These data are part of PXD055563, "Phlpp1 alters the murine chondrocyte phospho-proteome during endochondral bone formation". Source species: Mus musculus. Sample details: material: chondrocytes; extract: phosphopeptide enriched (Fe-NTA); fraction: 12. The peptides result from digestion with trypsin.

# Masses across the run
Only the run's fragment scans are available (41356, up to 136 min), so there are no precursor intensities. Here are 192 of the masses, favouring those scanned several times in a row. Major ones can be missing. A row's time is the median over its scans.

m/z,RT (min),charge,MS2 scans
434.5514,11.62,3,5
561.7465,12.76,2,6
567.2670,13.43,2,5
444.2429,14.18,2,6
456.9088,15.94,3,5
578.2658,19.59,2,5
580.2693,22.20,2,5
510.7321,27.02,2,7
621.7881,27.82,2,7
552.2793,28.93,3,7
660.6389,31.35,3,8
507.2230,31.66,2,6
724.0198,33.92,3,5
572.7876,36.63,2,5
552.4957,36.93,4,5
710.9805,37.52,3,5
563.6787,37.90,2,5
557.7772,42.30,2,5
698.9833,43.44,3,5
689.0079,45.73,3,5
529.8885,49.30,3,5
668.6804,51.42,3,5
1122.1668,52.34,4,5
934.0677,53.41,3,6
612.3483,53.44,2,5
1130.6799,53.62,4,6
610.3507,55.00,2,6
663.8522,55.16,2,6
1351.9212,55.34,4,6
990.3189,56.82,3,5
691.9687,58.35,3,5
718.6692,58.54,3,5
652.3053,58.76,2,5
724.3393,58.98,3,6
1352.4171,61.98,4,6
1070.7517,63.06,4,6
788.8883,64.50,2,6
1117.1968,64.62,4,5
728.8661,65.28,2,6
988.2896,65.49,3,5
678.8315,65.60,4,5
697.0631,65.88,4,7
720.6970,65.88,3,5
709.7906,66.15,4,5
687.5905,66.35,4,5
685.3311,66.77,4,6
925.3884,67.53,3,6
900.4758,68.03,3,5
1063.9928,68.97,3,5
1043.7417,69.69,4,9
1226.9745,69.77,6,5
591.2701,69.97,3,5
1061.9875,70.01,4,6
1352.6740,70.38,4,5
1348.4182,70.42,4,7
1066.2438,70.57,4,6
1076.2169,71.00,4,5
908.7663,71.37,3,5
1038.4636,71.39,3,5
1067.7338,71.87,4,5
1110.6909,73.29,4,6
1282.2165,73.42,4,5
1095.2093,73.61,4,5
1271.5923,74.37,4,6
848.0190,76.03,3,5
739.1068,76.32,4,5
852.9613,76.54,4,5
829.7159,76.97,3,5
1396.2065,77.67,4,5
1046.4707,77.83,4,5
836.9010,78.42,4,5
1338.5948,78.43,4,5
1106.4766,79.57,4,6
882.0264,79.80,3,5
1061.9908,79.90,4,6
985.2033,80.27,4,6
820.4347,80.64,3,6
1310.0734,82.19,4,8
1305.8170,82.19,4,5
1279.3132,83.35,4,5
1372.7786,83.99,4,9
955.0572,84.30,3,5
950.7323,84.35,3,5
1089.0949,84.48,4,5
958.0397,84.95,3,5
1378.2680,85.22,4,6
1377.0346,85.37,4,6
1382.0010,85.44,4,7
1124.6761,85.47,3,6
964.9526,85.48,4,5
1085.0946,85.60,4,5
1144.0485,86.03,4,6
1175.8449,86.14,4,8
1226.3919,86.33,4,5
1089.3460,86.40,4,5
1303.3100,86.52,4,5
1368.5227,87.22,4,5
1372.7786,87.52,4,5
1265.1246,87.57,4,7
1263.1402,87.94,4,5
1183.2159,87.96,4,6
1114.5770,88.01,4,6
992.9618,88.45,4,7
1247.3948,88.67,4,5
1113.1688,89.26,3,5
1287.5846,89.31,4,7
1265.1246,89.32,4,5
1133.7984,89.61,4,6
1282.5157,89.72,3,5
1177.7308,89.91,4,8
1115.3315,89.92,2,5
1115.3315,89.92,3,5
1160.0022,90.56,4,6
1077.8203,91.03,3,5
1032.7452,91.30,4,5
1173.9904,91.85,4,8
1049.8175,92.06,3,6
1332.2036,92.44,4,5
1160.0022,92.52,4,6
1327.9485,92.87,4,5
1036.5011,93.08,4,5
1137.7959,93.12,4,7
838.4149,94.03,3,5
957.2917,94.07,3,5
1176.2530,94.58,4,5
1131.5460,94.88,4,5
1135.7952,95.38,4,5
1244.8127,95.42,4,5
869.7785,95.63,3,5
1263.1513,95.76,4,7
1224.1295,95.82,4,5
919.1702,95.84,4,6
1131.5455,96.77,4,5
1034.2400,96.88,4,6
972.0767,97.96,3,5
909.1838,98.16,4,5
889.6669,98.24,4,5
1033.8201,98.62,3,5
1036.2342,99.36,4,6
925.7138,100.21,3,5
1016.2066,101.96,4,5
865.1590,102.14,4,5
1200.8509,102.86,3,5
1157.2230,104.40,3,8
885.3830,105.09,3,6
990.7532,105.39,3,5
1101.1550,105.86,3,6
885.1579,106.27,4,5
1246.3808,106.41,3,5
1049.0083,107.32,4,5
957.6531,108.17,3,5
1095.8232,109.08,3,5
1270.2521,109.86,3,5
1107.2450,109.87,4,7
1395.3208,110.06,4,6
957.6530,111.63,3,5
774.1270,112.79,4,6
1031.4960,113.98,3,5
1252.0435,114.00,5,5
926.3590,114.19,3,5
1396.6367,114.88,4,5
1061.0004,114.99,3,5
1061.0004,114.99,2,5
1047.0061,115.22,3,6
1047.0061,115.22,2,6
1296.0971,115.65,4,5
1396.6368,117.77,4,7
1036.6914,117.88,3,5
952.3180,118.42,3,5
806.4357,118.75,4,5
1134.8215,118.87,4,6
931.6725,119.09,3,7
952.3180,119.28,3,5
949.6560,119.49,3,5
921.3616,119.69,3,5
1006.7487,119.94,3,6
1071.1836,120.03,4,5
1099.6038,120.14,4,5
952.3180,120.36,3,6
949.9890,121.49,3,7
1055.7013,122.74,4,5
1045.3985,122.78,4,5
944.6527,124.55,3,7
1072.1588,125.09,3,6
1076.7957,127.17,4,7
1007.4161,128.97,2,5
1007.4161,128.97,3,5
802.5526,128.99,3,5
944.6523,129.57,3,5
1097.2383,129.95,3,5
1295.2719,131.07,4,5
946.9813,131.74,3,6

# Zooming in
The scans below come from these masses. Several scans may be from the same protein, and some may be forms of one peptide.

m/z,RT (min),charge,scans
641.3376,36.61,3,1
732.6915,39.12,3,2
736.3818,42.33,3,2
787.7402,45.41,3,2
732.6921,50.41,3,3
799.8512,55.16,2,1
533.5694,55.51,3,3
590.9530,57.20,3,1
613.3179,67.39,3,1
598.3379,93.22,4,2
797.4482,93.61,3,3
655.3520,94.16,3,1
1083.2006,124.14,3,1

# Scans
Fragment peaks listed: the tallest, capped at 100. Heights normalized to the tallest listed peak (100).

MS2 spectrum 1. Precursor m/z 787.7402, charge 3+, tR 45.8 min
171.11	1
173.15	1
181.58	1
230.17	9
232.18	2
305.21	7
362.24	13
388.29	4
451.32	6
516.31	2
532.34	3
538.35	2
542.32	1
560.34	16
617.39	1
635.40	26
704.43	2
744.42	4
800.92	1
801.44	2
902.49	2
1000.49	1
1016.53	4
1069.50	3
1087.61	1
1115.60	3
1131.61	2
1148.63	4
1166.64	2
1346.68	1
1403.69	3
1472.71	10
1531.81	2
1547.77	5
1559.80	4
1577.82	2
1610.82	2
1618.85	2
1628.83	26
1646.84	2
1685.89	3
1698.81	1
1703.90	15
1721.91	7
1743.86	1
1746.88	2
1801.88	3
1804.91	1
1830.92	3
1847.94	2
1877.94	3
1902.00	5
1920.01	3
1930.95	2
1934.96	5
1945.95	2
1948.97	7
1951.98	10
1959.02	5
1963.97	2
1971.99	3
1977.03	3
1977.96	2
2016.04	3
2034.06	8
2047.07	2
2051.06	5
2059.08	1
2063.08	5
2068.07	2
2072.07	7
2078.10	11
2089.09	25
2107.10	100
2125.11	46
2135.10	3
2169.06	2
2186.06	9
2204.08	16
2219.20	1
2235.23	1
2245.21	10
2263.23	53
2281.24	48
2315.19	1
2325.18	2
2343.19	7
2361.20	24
Top hit: [TMTpro]-GPTPSGTNVGSSGRS[Phospho]PSK[TMTpro]
Chance of being right: 0.98
Source protein: Protein transport protein Sec61 subunit beta (Sec61b, Q9CQS8)
Peak labels: 305.21 intact tag, 362.24 b1, 451.32 y1, 532.34 a3, 538.35 y2, 542.32 b3-H2O, 560.34 b3, 617.39 y3-H2O, 635.40 y3, 704.43 y4-H3PO4, 744.42 b5, 801.44 b6, 902.49 b7, 1000.49 y17++, 1016.53 b8, 1087.61 a9, 1115.60 b9, 1148.63 y9-H3PO4, 1346.68 b12, 1531.81 a14, 1559.80 b14, 1628.83 b15-H3PO4, 1703.90 y15-H3PO4, 1801.88 y15, 1902.00 y17-H3PO4, 2361.20 parent

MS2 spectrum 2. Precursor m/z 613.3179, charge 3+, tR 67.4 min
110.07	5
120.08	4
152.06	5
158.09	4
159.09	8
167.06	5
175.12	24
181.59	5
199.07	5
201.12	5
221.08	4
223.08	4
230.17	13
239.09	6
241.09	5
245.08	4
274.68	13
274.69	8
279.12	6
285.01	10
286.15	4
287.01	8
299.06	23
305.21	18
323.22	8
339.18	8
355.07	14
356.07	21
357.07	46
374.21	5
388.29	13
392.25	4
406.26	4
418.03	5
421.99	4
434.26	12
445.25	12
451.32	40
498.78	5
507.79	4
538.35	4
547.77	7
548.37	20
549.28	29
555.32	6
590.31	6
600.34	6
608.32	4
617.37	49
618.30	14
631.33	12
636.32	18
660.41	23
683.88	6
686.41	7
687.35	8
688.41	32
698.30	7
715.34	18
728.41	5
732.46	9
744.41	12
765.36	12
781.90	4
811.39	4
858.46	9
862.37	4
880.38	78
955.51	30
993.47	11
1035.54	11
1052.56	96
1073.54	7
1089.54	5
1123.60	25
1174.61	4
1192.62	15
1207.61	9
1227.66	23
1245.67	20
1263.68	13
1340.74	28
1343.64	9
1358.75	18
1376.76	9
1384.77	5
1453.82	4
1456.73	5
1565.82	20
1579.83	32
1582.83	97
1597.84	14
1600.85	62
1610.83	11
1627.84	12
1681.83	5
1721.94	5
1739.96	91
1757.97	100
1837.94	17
Top hit: [TMTpro]-SRS[Phospho]APPNLWAAQR
Chance of being right: 0.99
Source protein: Bcl2-associated agonist of cell death (Bad, Q61337)
Peak labels: 158.09 y1-NH3, 159.09 imm. W, 175.12 y1, 274.68 b2++, 286.15 y2-NH3, 305.21 intact tag, 374.21 y3, 392.25 b1, 445.25 y4, 498.78 b7-H3PO4++, 547.77 b7++, 555.32 b8-H3PO4++, 617.37 b3-H3PO4, 631.33 y5, 683.88 b10-H3PO4++, 687.35 a3, 688.41 b4-H3PO4, 715.34 b3, 744.41 y6, 858.46 y7, 955.51 y8, 1035.54 y9-NH3, 1052.56 y9, 1123.60 y10, 1192.62 y11-H3PO4, 1207.61 b8, 1837.94 parent

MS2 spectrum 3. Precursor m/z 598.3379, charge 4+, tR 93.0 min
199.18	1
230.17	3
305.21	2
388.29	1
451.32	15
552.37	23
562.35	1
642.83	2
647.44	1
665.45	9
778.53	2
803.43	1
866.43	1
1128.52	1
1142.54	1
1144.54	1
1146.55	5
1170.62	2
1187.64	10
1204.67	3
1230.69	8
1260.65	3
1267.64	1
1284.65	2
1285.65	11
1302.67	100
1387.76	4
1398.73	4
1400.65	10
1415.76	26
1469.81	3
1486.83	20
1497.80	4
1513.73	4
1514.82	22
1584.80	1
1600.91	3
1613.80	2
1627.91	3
Top hit: [TMTpro]-S[Phospho]ASRDRLDDIVILTK[TMTpro]
Chance of being right: 0.60
Not ruled out: [TMTpro]-SAS[Phospho]RDRLDDIVILTK[TMTpro], 0.35
Source protein: LysM and putative peptidoglycan-binding domain-containing protein 3 (Lysmd3, Q99LE3)
Peak labels for the first candidate: 305.21 intact tag, 451.32 y1, 552.37 y2, 647.44 y3-H2O, 665.45 y3, 778.53 y4, 803.43 b5-H3PO4, 1187.64 b8-H3PO4, 1302.67 b9-H3PO4, 1400.65 b9, 1415.76 b10-H3PO4, 1513.73 b10, 1514.82 b11-H3PO4, 1627.91 b12-H3PO4

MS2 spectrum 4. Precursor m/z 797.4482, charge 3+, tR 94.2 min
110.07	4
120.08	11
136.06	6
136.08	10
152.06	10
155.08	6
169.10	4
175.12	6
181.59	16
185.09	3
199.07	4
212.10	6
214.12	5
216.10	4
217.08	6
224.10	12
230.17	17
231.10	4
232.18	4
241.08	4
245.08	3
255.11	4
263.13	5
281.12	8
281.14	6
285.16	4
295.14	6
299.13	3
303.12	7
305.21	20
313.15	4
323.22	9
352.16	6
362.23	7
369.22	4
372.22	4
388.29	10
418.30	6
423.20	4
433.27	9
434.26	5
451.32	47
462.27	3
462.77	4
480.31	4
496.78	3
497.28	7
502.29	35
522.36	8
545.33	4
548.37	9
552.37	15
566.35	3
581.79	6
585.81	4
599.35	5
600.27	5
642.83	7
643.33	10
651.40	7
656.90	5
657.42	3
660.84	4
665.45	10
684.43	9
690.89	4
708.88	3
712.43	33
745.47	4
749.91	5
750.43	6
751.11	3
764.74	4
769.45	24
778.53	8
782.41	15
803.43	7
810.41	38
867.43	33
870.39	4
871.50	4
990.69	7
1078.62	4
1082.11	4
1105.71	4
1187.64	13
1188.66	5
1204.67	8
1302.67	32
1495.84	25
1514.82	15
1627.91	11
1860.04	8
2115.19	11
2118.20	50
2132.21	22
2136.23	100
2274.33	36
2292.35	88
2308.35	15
Top hit: [TMTpro]-S[Phospho]ASRDRLDDIVILTK[TMTpro]
Chance of being right: 0.60
Not ruled out: [TMTpro]-SAS[Phospho]RDRLDDIVILTK[TMTpro], 0.35
Source protein: LysM and putative peptidoglycan-binding domain-containing protein 3 (Lysmd3, Q99LE3)
Peak labels for the first candidate: 305.21 intact tag, 451.32 y1, 552.37 y2, 665.45 y3, 745.47 y10++, 778.53 y4, 803.43 b5-H3PO4, 990.69 y6, 1105.71 y7, 1187.64 b8-H3PO4, 1302.67 b9-H3PO4, 1514.82 b11-H3PO4, 1627.91 b12-H3PO4

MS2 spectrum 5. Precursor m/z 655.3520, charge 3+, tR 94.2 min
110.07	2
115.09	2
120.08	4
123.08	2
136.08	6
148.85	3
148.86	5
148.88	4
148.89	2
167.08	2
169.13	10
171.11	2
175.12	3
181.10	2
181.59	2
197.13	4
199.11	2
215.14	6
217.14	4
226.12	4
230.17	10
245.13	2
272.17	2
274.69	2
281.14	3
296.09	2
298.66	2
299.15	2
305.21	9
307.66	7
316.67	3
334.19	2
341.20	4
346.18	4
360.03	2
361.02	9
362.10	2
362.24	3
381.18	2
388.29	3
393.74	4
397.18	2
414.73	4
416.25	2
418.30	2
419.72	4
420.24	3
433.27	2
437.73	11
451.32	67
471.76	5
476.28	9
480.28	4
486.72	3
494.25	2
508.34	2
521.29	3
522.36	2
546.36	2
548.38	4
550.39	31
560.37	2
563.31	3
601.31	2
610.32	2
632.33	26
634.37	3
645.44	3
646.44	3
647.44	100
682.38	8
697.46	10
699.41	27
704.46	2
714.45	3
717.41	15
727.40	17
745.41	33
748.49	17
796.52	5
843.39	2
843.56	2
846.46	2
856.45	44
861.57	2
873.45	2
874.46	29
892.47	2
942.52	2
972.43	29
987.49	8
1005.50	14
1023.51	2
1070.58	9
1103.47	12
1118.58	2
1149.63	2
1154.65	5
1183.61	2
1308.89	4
Top hit: [TMTpro]-GNSS[Phospho]LEMLTPVK[TMTpro]
Chance of being right: 0.95
Source protein: Nuclear protein MDM1 (Mdm1, Q9D067)
Peak labels: 169.13 int(PV-CO), 171.11 int(TP-CO), 181.10 int(TP-H2O), 197.13 int(PV), 199.11 int(TP), 215.14 int(LT), 217.14 int(ML-CO), 245.13 int(ML), 305.21 intact tag, 346.18 int(MLT), 362.24 b1, 451.32 y1, 476.28 b2, 550.39 y2, 563.31 b3, 632.33 b4-H3PO4, 647.44 y3, 745.41 b5-H3PO4, 748.49 y4, 843.39 b5, 843.56 y5-H2O, 861.57 y5, 874.46 b6-H3PO4, 972.43 b6, 1005.50 b7-H3PO4, 1103.47 b7, 1118.58 b8-H3PO4

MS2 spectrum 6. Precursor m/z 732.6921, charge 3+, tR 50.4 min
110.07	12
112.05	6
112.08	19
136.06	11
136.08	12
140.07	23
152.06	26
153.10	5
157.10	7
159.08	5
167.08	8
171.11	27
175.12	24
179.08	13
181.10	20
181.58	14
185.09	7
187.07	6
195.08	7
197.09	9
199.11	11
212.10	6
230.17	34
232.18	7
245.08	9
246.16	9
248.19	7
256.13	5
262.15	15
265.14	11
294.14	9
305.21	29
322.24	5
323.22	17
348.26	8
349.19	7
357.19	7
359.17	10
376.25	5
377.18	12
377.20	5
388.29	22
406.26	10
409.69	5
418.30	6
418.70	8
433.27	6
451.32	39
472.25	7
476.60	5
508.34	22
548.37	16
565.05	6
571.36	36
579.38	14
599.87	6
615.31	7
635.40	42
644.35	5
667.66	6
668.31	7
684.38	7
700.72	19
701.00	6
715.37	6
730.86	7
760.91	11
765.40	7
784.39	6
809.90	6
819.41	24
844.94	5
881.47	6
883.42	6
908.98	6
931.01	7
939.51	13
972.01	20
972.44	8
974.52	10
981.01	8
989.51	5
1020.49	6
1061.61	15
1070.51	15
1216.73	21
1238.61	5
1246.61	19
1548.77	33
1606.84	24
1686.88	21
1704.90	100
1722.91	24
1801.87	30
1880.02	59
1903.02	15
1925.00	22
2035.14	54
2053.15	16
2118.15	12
Relative to scan 1, this peptide measures about 165.14 Da lighter. Recurring here: scan 1's y1, y3 and y15. Moved by the same mass: scan 1's b1 to 197.09 (b2 here).
Top hit: [Acetyl]-PGPTPSGTNVGSSGRS[Phospho]PSK[TMTpro]
Chance of being right: 0.75
Not ruled out: something unlisted, 0.25
Source protein: Protein transport protein Sec61 subunit beta (Sec61b, Q9CQS8), if the peptide is right
Peak labels: 112.08 a1, 140.07 b1, 179.08 b2-H2O, 197.09 b2, 294.14 b3, 305.21 intact tag, 377.18 b4-H2O, 451.32 y1, 635.40 y3, 784.39 y4-H2O, 1020.49 y18-NH3++, 1246.61 y9, 1606.84 y14-H3PO4, 1801.87 y15

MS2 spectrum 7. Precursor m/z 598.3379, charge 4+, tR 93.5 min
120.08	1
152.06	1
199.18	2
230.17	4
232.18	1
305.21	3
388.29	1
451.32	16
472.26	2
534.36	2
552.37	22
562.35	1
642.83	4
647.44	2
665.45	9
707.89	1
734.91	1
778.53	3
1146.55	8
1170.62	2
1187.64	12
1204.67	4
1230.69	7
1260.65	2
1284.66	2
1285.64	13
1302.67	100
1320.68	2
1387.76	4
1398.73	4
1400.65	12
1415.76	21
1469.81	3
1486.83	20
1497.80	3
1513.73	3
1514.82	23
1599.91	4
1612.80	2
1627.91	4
Top hit: [TMTpro]-S[Phospho]ASRDRLDDIVILTK[TMTpro]
Chance of being right: 0.60
Not ruled out: [TMTpro]-SAS[Phospho]RDRLDDIVILTK[TMTpro], 0.35
Source protein: LysM and putative peptidoglycan-binding domain-containing protein 3 (Lysmd3, Q99LE3)
Peak labels for the first candidate: 305.21 intact tag, 451.32 y1, 534.36 y2-H2O, 552.37 y2, 647.44 y3-H2O, 665.45 y3, 778.53 y4, 1187.64 b8-H3PO4, 1302.67 b9-H3PO4, 1400.65 b9, 1415.76 b10-H3PO4, 1513.73 b10, 1514.82 b11-H3PO4, 1612.80 b11, 1627.91 b12-H3PO4

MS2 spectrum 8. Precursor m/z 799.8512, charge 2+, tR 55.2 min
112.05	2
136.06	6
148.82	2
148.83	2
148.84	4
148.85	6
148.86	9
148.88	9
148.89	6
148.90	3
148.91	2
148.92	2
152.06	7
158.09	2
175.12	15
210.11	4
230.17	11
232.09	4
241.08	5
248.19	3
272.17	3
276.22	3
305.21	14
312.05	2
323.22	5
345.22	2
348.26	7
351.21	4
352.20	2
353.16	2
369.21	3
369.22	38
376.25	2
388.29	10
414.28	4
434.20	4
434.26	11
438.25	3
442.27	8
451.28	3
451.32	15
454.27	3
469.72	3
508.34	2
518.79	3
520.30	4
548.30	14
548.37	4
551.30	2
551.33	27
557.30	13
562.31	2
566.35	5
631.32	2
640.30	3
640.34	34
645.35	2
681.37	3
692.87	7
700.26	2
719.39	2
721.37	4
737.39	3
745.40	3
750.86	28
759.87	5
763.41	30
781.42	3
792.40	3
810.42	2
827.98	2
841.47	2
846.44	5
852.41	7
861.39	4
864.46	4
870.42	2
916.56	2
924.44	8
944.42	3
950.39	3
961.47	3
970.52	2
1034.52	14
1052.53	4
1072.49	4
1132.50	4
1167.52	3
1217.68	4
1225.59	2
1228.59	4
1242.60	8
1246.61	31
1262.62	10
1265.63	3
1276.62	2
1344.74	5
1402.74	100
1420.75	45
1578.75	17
Top hit: [TMTpro]-HDT[Phospho]PDLS[Phospho]PPR
Chance of being right: 0.99
Source protein: BUD13 homolog (Bud13, Q8R149)
Peak labels: 158.09 y1-NH3, 175.12 y1, 272.17 y2, 305.21 intact tag, 351.21 y3-H2O, 352.20 y3-NH3, 369.22 y3, 414.28 a1, 438.25 y4-H3PO4, 442.27 b1, 551.33 y5-H3PO4, 557.30 b2, 640.34 b3-H3PO4, 737.39 b4-H3PO4, 750.86 parent-H3PO4++, 763.41 y7-H3PO4, 852.41 b5-H3PO4, 861.39 y7, 944.42 y8-H3PO4, 950.39 b5, 1132.50 b7-H3PO4

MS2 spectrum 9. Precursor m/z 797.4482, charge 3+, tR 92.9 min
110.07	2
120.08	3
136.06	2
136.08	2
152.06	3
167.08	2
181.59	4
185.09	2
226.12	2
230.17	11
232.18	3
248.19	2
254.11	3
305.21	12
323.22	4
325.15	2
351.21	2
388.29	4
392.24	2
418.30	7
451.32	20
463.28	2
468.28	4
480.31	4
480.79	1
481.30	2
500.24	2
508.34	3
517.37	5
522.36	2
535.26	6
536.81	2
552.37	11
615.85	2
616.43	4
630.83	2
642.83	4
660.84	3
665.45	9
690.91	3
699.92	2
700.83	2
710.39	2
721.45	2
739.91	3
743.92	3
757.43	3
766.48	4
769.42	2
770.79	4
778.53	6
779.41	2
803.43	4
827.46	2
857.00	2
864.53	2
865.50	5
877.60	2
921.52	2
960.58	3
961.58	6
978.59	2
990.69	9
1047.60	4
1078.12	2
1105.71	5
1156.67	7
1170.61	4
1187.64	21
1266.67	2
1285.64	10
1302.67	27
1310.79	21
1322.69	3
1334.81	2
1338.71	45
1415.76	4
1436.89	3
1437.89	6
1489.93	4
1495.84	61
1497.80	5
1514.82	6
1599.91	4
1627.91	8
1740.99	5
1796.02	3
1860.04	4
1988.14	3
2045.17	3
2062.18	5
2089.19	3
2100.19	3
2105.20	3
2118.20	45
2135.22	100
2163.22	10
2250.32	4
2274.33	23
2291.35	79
Top hit: [TMTpro]-SAS[Phospho]RDRLDDIVILTK[TMTpro]
Chance of being right: 0.98
Source protein: LysM and putative peptidoglycan-binding domain-containing protein 3 (Lysmd3, Q99LE3)
Peak labels: 305.21 intact tag, 392.24 b1, 451.32 y1, 463.28 b2, 500.24 int(DRLD), 536.81 b7-H3PO4++, 552.37 y2, 665.45 y3, 700.83 b9++, 778.53 y4, 803.43 b5-H3PO4, 877.60 y5, 921.52 b14-H3PO4++, 990.69 y6, 1105.71 y7, 1187.64 b8-H3PO4, 1302.67 b9-H3PO4, 1415.76 b10-H3PO4, 1489.93 y10, 1514.82 b11-H3PO4, 1627.91 b12-H3PO4, 1740.99 b13-H3PO4

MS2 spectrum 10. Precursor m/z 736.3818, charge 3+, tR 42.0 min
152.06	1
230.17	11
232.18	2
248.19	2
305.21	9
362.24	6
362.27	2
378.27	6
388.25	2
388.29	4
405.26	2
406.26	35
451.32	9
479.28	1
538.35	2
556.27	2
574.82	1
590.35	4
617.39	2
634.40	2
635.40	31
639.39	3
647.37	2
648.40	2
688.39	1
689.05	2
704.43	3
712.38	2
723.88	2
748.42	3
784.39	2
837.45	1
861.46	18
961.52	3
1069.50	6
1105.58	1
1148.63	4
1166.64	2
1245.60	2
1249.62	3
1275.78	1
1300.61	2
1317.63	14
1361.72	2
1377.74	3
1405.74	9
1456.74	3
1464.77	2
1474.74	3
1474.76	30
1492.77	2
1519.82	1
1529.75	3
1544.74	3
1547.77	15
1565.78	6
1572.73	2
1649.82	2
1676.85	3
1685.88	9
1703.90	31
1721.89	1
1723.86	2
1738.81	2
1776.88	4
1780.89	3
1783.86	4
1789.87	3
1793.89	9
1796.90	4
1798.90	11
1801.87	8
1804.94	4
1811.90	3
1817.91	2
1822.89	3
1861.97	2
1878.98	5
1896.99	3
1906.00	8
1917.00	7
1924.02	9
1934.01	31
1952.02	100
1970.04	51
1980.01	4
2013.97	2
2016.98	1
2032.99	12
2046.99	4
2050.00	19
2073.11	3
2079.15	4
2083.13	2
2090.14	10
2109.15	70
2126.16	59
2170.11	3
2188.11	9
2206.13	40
Against scan 1, this peptide measures about 154.08 Da lighter. Recurring here: that scan's y1, y2, y3 and y15. Moved by the same mass: that scan's b3 to 406.26 (b1 here), b5 to 590.35 (b3 here), b6 to 647.37 (b4 here), b7 to 748.42 (b5 here), b9 to 961.52 (b7 here).
Top hit: [TMTpro]-TPSGTNVGSSGRS[Phospho]PSK[TMTpro]
Chance of being right: 0.98
Source protein: Protein transport protein Sec61 subunit beta (Sec61b, Q9CQS8)
Peak labels: 305.21 intact tag, 378.27 a1, 406.26 b1, 451.32 y1, 538.35 y2, 556.27 int(PSGTNV), 574.82 y9-H3PO4++, 590.35 b3, 617.39 y3-H2O, 635.40 y3, 647.37 b4, 704.43 y4-H3PO4, 748.42 b5, 784.39 y4-H2O, 961.52 b7, 1105.58 b9, 1148.63 y9-H3PO4, 1377.74 a12, 1405.74 b12, 1474.76 b13-H3PO4, 1519.82 y13-H3PO4, 1544.74 a13, 1572.73 b13, 1703.90 y15-H3PO4, 1738.81 b15-H2O, 1783.86 y15-H2O, 1801.87 y15

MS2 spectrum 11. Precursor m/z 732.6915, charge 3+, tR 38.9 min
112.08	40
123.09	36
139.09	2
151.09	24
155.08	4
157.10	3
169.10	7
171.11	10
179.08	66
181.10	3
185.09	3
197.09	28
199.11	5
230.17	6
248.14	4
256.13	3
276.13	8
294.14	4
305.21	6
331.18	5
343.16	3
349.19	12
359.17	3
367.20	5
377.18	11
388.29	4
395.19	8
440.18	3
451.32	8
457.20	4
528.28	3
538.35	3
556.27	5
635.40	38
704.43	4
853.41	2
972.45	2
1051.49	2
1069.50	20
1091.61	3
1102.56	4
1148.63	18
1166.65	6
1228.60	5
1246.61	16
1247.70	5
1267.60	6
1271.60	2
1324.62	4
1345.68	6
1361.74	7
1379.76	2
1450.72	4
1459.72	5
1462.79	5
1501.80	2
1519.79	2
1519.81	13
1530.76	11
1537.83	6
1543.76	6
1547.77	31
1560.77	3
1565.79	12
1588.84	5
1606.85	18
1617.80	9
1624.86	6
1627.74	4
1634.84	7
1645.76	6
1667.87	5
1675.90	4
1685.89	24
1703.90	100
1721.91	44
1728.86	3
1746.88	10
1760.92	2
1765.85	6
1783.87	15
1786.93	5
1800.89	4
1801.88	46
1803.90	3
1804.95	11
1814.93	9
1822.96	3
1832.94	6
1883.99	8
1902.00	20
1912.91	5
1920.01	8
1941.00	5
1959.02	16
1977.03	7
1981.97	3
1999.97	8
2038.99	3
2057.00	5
Compared with scan 10, the neutral mass is about 11.07 Da lighter. The peaks in common include that scan's y1, y2, y3 and y15. Moved by the same mass: scan 10's b1 to 395.19 (b4 here).
Top hit: [Acetyl]-PGPTPSGTNVGSSGRS[Phospho]PSK[TMTpro]
Chance of being right: 0.90
Not ruled out: [Acetyl]-PGPTPSGTNVGSS[Phospho]GRSPSK[TMTpro], 0.05
Source protein: Protein transport protein Sec61 subunit beta (Sec61b, Q9CQS8)
Peak labels for the first candidate: 112.08 a1, 155.08 int(GP), 157.10 int(VG), 169.10 a2, 171.11 int(PT-CO), 179.08 b2-H2O, 181.10 int(PT-H2O), 185.09 int(PS), 197.09 b2, 199.11 int(PT), 256.13 int(GPT), 276.13 b3-H2O, 294.14 b3, 305.21 intact tag, 343.16 int(TPSG), 367.20 a4, 377.18 b4-H2O, 395.19 b4, 451.32 y1, 457.20 int(PSGTN), 538.35 y2, 556.27 int(PSGTNV), 635.40 y3, 704.43 y4-H3PO4, 1091.61 y8-H3PO4, 1102.56 y7, 1148.63 y9-H3PO4, 1228.60 y9-H2O, 1246.61 y9, 1247.70 y10-H3PO4, 1345.68 y10, 1361.74 y11-H3PO4, 1459.72 y11, 1462.79 y12-H3PO4, 1519.81 y13-H3PO4, 1560.77 y12, 1606.85 y14-H3PO4, 1617.80 y13, 1703.90 y15-H3PO4, 1783.87 y15-H2O, 1801.88 y15, 1804.95 y16-H3PO4, 1902.00 y17-H3PO4, 1959.02 y18-H3PO4, 1981.97 y17-H2O, 1999.97 y17, 2038.99 y18-H2O, 2057.00 y18

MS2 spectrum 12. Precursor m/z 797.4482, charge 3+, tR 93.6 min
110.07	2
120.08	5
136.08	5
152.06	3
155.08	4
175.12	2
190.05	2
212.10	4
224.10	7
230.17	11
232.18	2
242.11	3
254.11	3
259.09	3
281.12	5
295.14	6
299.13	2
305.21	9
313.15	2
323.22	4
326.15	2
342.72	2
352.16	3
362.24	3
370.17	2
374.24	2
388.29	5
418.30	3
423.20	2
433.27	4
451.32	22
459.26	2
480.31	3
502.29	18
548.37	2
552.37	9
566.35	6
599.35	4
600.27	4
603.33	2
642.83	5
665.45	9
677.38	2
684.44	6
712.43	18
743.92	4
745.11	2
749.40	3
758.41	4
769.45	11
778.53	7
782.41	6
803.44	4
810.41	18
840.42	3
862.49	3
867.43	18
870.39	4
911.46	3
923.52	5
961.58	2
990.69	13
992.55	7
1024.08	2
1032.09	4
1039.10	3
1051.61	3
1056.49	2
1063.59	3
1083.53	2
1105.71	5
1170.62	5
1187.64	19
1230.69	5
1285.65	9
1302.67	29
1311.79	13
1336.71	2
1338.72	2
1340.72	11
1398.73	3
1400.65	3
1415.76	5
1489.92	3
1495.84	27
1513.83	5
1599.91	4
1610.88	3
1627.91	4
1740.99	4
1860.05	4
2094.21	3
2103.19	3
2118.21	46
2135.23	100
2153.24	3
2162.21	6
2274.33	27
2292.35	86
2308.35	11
Same precursor as scan 9. A modification may sit on another residue here, which would move the fragments between the two sites. The peaks in common include that scan's y1, y2, y3, y4, y6, y7 and y10.
Top hit: [TMTpro]-S[Phospho]ASRDRLDDIVILTK[TMTpro]
Chance of being right: 0.85
Not ruled out: [TMTpro]-SAS[Phospho]RDRLDDIVILTK[TMTpro], 0.15
Source protein: LysM and putative peptidoglycan-binding domain-containing protein 3 (Lysmd3, Q99LE3)
Peak labels for the first candidate: 305.21 intact tag, 451.32 y1, 552.37 y2, 665.45 y3, 778.53 y4, 803.44 b5-H3PO4, 990.69 y6, 1105.71 y7, 1187.64 b8-H3PO4, 1302.67 b9-H3PO4, 1400.65 b9, 1415.76 b10-H3PO4, 1489.92 y10, 1627.91 b12-H3PO4, 1740.99 b13-H3PO4

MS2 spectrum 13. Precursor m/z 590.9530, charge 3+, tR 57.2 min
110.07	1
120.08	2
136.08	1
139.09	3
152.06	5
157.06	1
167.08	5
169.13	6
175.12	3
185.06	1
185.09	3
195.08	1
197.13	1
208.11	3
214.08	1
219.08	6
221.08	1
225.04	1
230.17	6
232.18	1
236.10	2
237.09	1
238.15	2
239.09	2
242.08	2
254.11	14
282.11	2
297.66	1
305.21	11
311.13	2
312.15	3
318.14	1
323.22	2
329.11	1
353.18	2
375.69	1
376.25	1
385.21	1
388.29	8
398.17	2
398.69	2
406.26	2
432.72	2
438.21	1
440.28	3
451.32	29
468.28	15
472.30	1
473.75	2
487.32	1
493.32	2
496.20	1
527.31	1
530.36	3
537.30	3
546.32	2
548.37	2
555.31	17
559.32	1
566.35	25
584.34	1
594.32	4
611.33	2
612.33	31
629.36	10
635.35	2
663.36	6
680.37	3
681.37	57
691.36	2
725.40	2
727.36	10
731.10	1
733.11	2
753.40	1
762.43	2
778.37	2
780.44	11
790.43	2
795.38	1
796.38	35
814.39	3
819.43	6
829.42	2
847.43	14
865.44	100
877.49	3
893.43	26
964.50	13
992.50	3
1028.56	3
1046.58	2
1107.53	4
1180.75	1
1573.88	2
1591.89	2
Top hit: [TMTpro]-YSGDS[Phospho]PVDDK[TMTpro]
Chance of being right: 0.99
Source protein: Zinc finger homeobox protein 4 (Zfhx4, H3BLK8)
Peak labels: 136.08 imm. Y, 169.13 int(PV-CO), 197.13 int(PV), 305.21 intact tag, 312.15 int(PVD), 440.28 a1, 451.32 y1, 468.28 b1, 527.31 a2, 537.30 b2-H2O, 555.31 b2, 566.35 y2, 584.34 a3, 594.32 b3-H2O, 612.33 b3, 663.36 y3-H2O, 681.37 y3, 727.36 b4, 762.43 y4-H2O, 780.44 y4, 796.38 b5-H3PO4, 877.49 y5, 893.43 b6-H3PO4, 992.50 b7-H3PO4, 1107.53 b8-H3PO4

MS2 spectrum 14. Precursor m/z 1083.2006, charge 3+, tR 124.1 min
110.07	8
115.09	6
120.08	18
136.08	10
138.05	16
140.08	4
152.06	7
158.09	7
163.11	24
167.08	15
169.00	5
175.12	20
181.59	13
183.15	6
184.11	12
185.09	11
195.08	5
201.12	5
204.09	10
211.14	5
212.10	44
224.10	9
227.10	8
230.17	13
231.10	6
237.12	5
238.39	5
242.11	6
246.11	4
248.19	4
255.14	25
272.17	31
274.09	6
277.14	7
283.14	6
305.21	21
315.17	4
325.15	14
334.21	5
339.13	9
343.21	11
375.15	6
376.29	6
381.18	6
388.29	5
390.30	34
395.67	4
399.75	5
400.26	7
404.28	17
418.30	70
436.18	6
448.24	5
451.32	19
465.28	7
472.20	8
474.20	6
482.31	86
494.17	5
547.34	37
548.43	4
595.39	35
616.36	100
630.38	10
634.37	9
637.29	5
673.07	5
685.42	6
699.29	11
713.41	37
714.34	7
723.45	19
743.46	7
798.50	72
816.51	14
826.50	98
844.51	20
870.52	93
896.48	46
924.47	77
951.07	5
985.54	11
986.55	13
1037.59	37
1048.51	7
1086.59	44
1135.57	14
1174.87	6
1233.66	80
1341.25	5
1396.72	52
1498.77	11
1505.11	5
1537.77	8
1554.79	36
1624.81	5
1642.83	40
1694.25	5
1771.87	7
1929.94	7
Top hit: [TMTpro]-IES[Phospho]PIPNPSGTESGTYFTDFQLPLPR
Chance of being right: 0.99
Source protein: Rearranged L-myc fusion sequence (Rlf, A2A7F4)
Peak labels: 120.08 imm. F, 136.08 imm. Y, 158.09 y1-NH3, 167.08 int(PS-H2O), 175.12 y1, 183.15 int(PI-CO), 184.11 int(PN-CO), 185.09 int(PS), 211.14 int(PI), 212.10 int(PN), 224.10 int(PSG-H2O), 231.10 int(TE), 242.11 int(PSG), 246.11 int(SGT), 255.14 y2-NH3, 272.17 y2, 305.21 intact tag, 375.15 int(SGTE), 390.30 a1, 418.30 b1, 465.28 y4-NH3, 472.20 int(PSGTE), 482.31 y4, 547.34 b2, 595.39 y5, 616.36 b3-H3PO4, 713.41 b4-H3PO4, 714.34 b3, 723.45 y6, 826.50 b5-H3PO4, 870.52 y7, 896.48 a5, 924.47 b5, 985.54 y8, 986.55 y8 M+1, 1037.59 b7-H3PO4, 1086.59 y9, 1135.57 b7, 1233.66 y10, 1396.72 y11, 1537.77 y13-NH3, 1554.79 y13, 1624.81 y14-NH3

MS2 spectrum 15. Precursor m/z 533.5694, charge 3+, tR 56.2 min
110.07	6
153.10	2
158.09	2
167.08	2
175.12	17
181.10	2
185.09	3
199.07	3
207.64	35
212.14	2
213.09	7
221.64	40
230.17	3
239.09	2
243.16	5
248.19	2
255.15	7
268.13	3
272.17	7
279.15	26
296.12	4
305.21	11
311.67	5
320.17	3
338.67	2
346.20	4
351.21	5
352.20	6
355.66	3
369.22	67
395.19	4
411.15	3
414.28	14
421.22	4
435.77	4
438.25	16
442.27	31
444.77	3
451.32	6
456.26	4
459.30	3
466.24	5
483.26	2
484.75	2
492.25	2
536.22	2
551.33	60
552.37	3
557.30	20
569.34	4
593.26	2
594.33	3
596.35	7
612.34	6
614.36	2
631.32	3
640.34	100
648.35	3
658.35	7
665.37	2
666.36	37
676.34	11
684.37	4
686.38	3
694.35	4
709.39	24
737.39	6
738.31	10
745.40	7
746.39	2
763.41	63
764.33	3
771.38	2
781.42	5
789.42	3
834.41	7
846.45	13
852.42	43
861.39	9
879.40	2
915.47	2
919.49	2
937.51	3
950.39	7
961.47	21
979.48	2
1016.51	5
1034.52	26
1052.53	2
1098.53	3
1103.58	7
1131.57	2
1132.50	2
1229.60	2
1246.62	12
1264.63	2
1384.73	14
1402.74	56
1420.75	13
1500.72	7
Same neutral mass as scan 8, in a different charge state. Recurring here: that scan's b1, b2, b5, y1, y2, y3 and y7.
Top hit: [TMTpro]-HDT[Phospho]PDLS[Phospho]PPR
Chance of being right: 0.99
Source protein: BUD13 homolog (Bud13, Q8R149)
Peak labels: 110.07 imm. H, 158.09 y1-NH3, 175.12 y1, 185.09 int(PD-CO), 213.09 int(PD), 221.64 b1++, 255.15 y2-NH3, 272.17 y2, 279.15 b2++, 305.21 intact tag, 351.21 y3-H2O, 352.20 y3-NH3, 369.22 y3, 414.28 a1, 438.25 y4-H3PO4, 442.27 b1, 483.26 b6-H3PO4++, 536.22 y4, 551.33 y5-H3PO4, 557.30 b2, 640.34 b3-H3PO4, 666.36 y6-H3PO4, 737.39 b4-H3PO4, 738.31 b3, 763.41 y7-H3PO4, 764.33 y6, 852.42 b5-H3PO4, 861.39 y7, 950.39 b5, 1132.50 b7-H3PO4

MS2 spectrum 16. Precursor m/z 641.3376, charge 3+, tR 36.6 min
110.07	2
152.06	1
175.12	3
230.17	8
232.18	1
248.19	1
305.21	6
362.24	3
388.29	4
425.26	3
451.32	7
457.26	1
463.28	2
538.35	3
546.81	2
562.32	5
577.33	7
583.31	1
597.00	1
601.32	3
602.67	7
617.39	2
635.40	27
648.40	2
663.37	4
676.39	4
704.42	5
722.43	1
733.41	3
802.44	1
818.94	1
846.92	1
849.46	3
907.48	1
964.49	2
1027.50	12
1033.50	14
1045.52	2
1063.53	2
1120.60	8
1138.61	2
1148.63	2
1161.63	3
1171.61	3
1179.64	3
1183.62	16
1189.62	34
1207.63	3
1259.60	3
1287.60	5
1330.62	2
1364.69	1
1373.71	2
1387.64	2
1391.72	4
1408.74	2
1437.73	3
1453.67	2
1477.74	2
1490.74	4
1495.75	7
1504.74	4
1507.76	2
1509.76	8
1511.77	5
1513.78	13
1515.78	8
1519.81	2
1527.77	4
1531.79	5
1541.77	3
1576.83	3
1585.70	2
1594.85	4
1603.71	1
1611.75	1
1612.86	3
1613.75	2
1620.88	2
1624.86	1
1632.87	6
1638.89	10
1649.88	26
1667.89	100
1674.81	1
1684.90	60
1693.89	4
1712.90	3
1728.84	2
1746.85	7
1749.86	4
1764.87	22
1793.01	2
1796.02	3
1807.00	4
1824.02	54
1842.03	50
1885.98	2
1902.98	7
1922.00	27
Compared with scan 10, this peptide measures about 285.13 Da lighter. The peaks in common include that scan's y1, y2 and y3. Shifted by that mass: that scan's b4 to 362.24 (b1 here), b5 to 463.28 (b2 here), b7 to 676.39 (b4 here), b12 to 1120.60 (b9 here), b13 to 1287.60 (b10 here).
Top hit: [TMTpro]-GTNVGSSGRS[Phospho]PSK[TMTpro]
Chance of being right: 0.98
Source protein: Protein transport protein Sec61 subunit beta (Sec61b, Q9CQS8)
Peak labels: 305.21 intact tag, 362.24 b1, 451.32 y1, 463.28 b2, 538.35 y2, 577.33 b3, 617.39 y3-H2O, 635.40 y3, 648.40 a4, 676.39 b4, 704.42 y4-H3PO4, 733.41 b5, 802.44 b6-H2O, 907.48 b7, 964.49 b8, 1120.60 b9, 1148.63 y9-H3PO4, 1189.62 b10-H3PO4, 1259.60 a10, 1287.60 b10, 1373.71 b12-H3PO4, 1453.67 b12-H2O, 1922.00 parent

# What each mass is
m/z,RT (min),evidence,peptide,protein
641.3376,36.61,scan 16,[TMTpro]-GTNVGSSGRS[Phospho]PSK[TMTpro],Sec61b
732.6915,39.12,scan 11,[Acetyl]-PGPTPSGTNVGSSGRS[Phospho]PSK[TMTpro] (site uncertain),Sec61b
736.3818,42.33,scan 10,[TMTpro]-TPSGTNVGSSGRS[Phospho]PSK[TMTpro],Sec61b
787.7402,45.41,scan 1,[TMTpro]-GPTPSGTNVGSSGRS[Phospho]PSK[TMTpro],Sec61b
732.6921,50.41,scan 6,[Acetyl]-PGPTPSGTNVGSSGRS[Phospho]PSK[TMTpro] (uncertain),"Sec61b, if the peptide is right"
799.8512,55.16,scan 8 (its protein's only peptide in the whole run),[TMTpro]-HDT[Phospho]PDLS[Phospho]PPR,Bud13 (rests on one peptide)
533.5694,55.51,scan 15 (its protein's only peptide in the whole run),[TMTpro]-HDT[Phospho]PDLS[Phospho]PPR,Bud13 (rests on one peptide)
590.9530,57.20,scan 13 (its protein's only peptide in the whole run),[TMTpro]-YSGDS[Phospho]PVDDK[TMTpro],Zfhx4 (rests on one peptide)
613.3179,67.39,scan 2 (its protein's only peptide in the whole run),[TMTpro]-SRS[Phospho]APPNLWAAQR,Bad (rests on one peptide)
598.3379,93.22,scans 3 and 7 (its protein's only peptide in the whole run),[TMTpro]-S[Phospho]ASRDRLDDIVILTK[TMTpro] (site uncertain),Lysmd3 (rests on one peptide)
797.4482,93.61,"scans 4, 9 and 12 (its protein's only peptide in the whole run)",[TMTpro]-SAS[Phospho]RDRLDDIVILTK[TMTpro],Lysmd3 (rests on one peptide)
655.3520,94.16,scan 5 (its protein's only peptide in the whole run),[TMTpro]-GNSS[Phospho]LEMLTPVK[TMTpro],Mdm1 (rests on one peptide)
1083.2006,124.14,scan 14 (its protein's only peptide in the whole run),[TMTpro]-IES[Phospho]PIPNPSGTESGTYFTDFQLPLPR,Rlf (rests on one peptide)

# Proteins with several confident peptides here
- Scans 1, 10, 11 and 16: 4 peptides of Protein transport protein Sec61 subunit beta (Sec61b, Q9CQS8). These scans cover residues 2-20 of its 96 residues. Scan 6 may belong here too.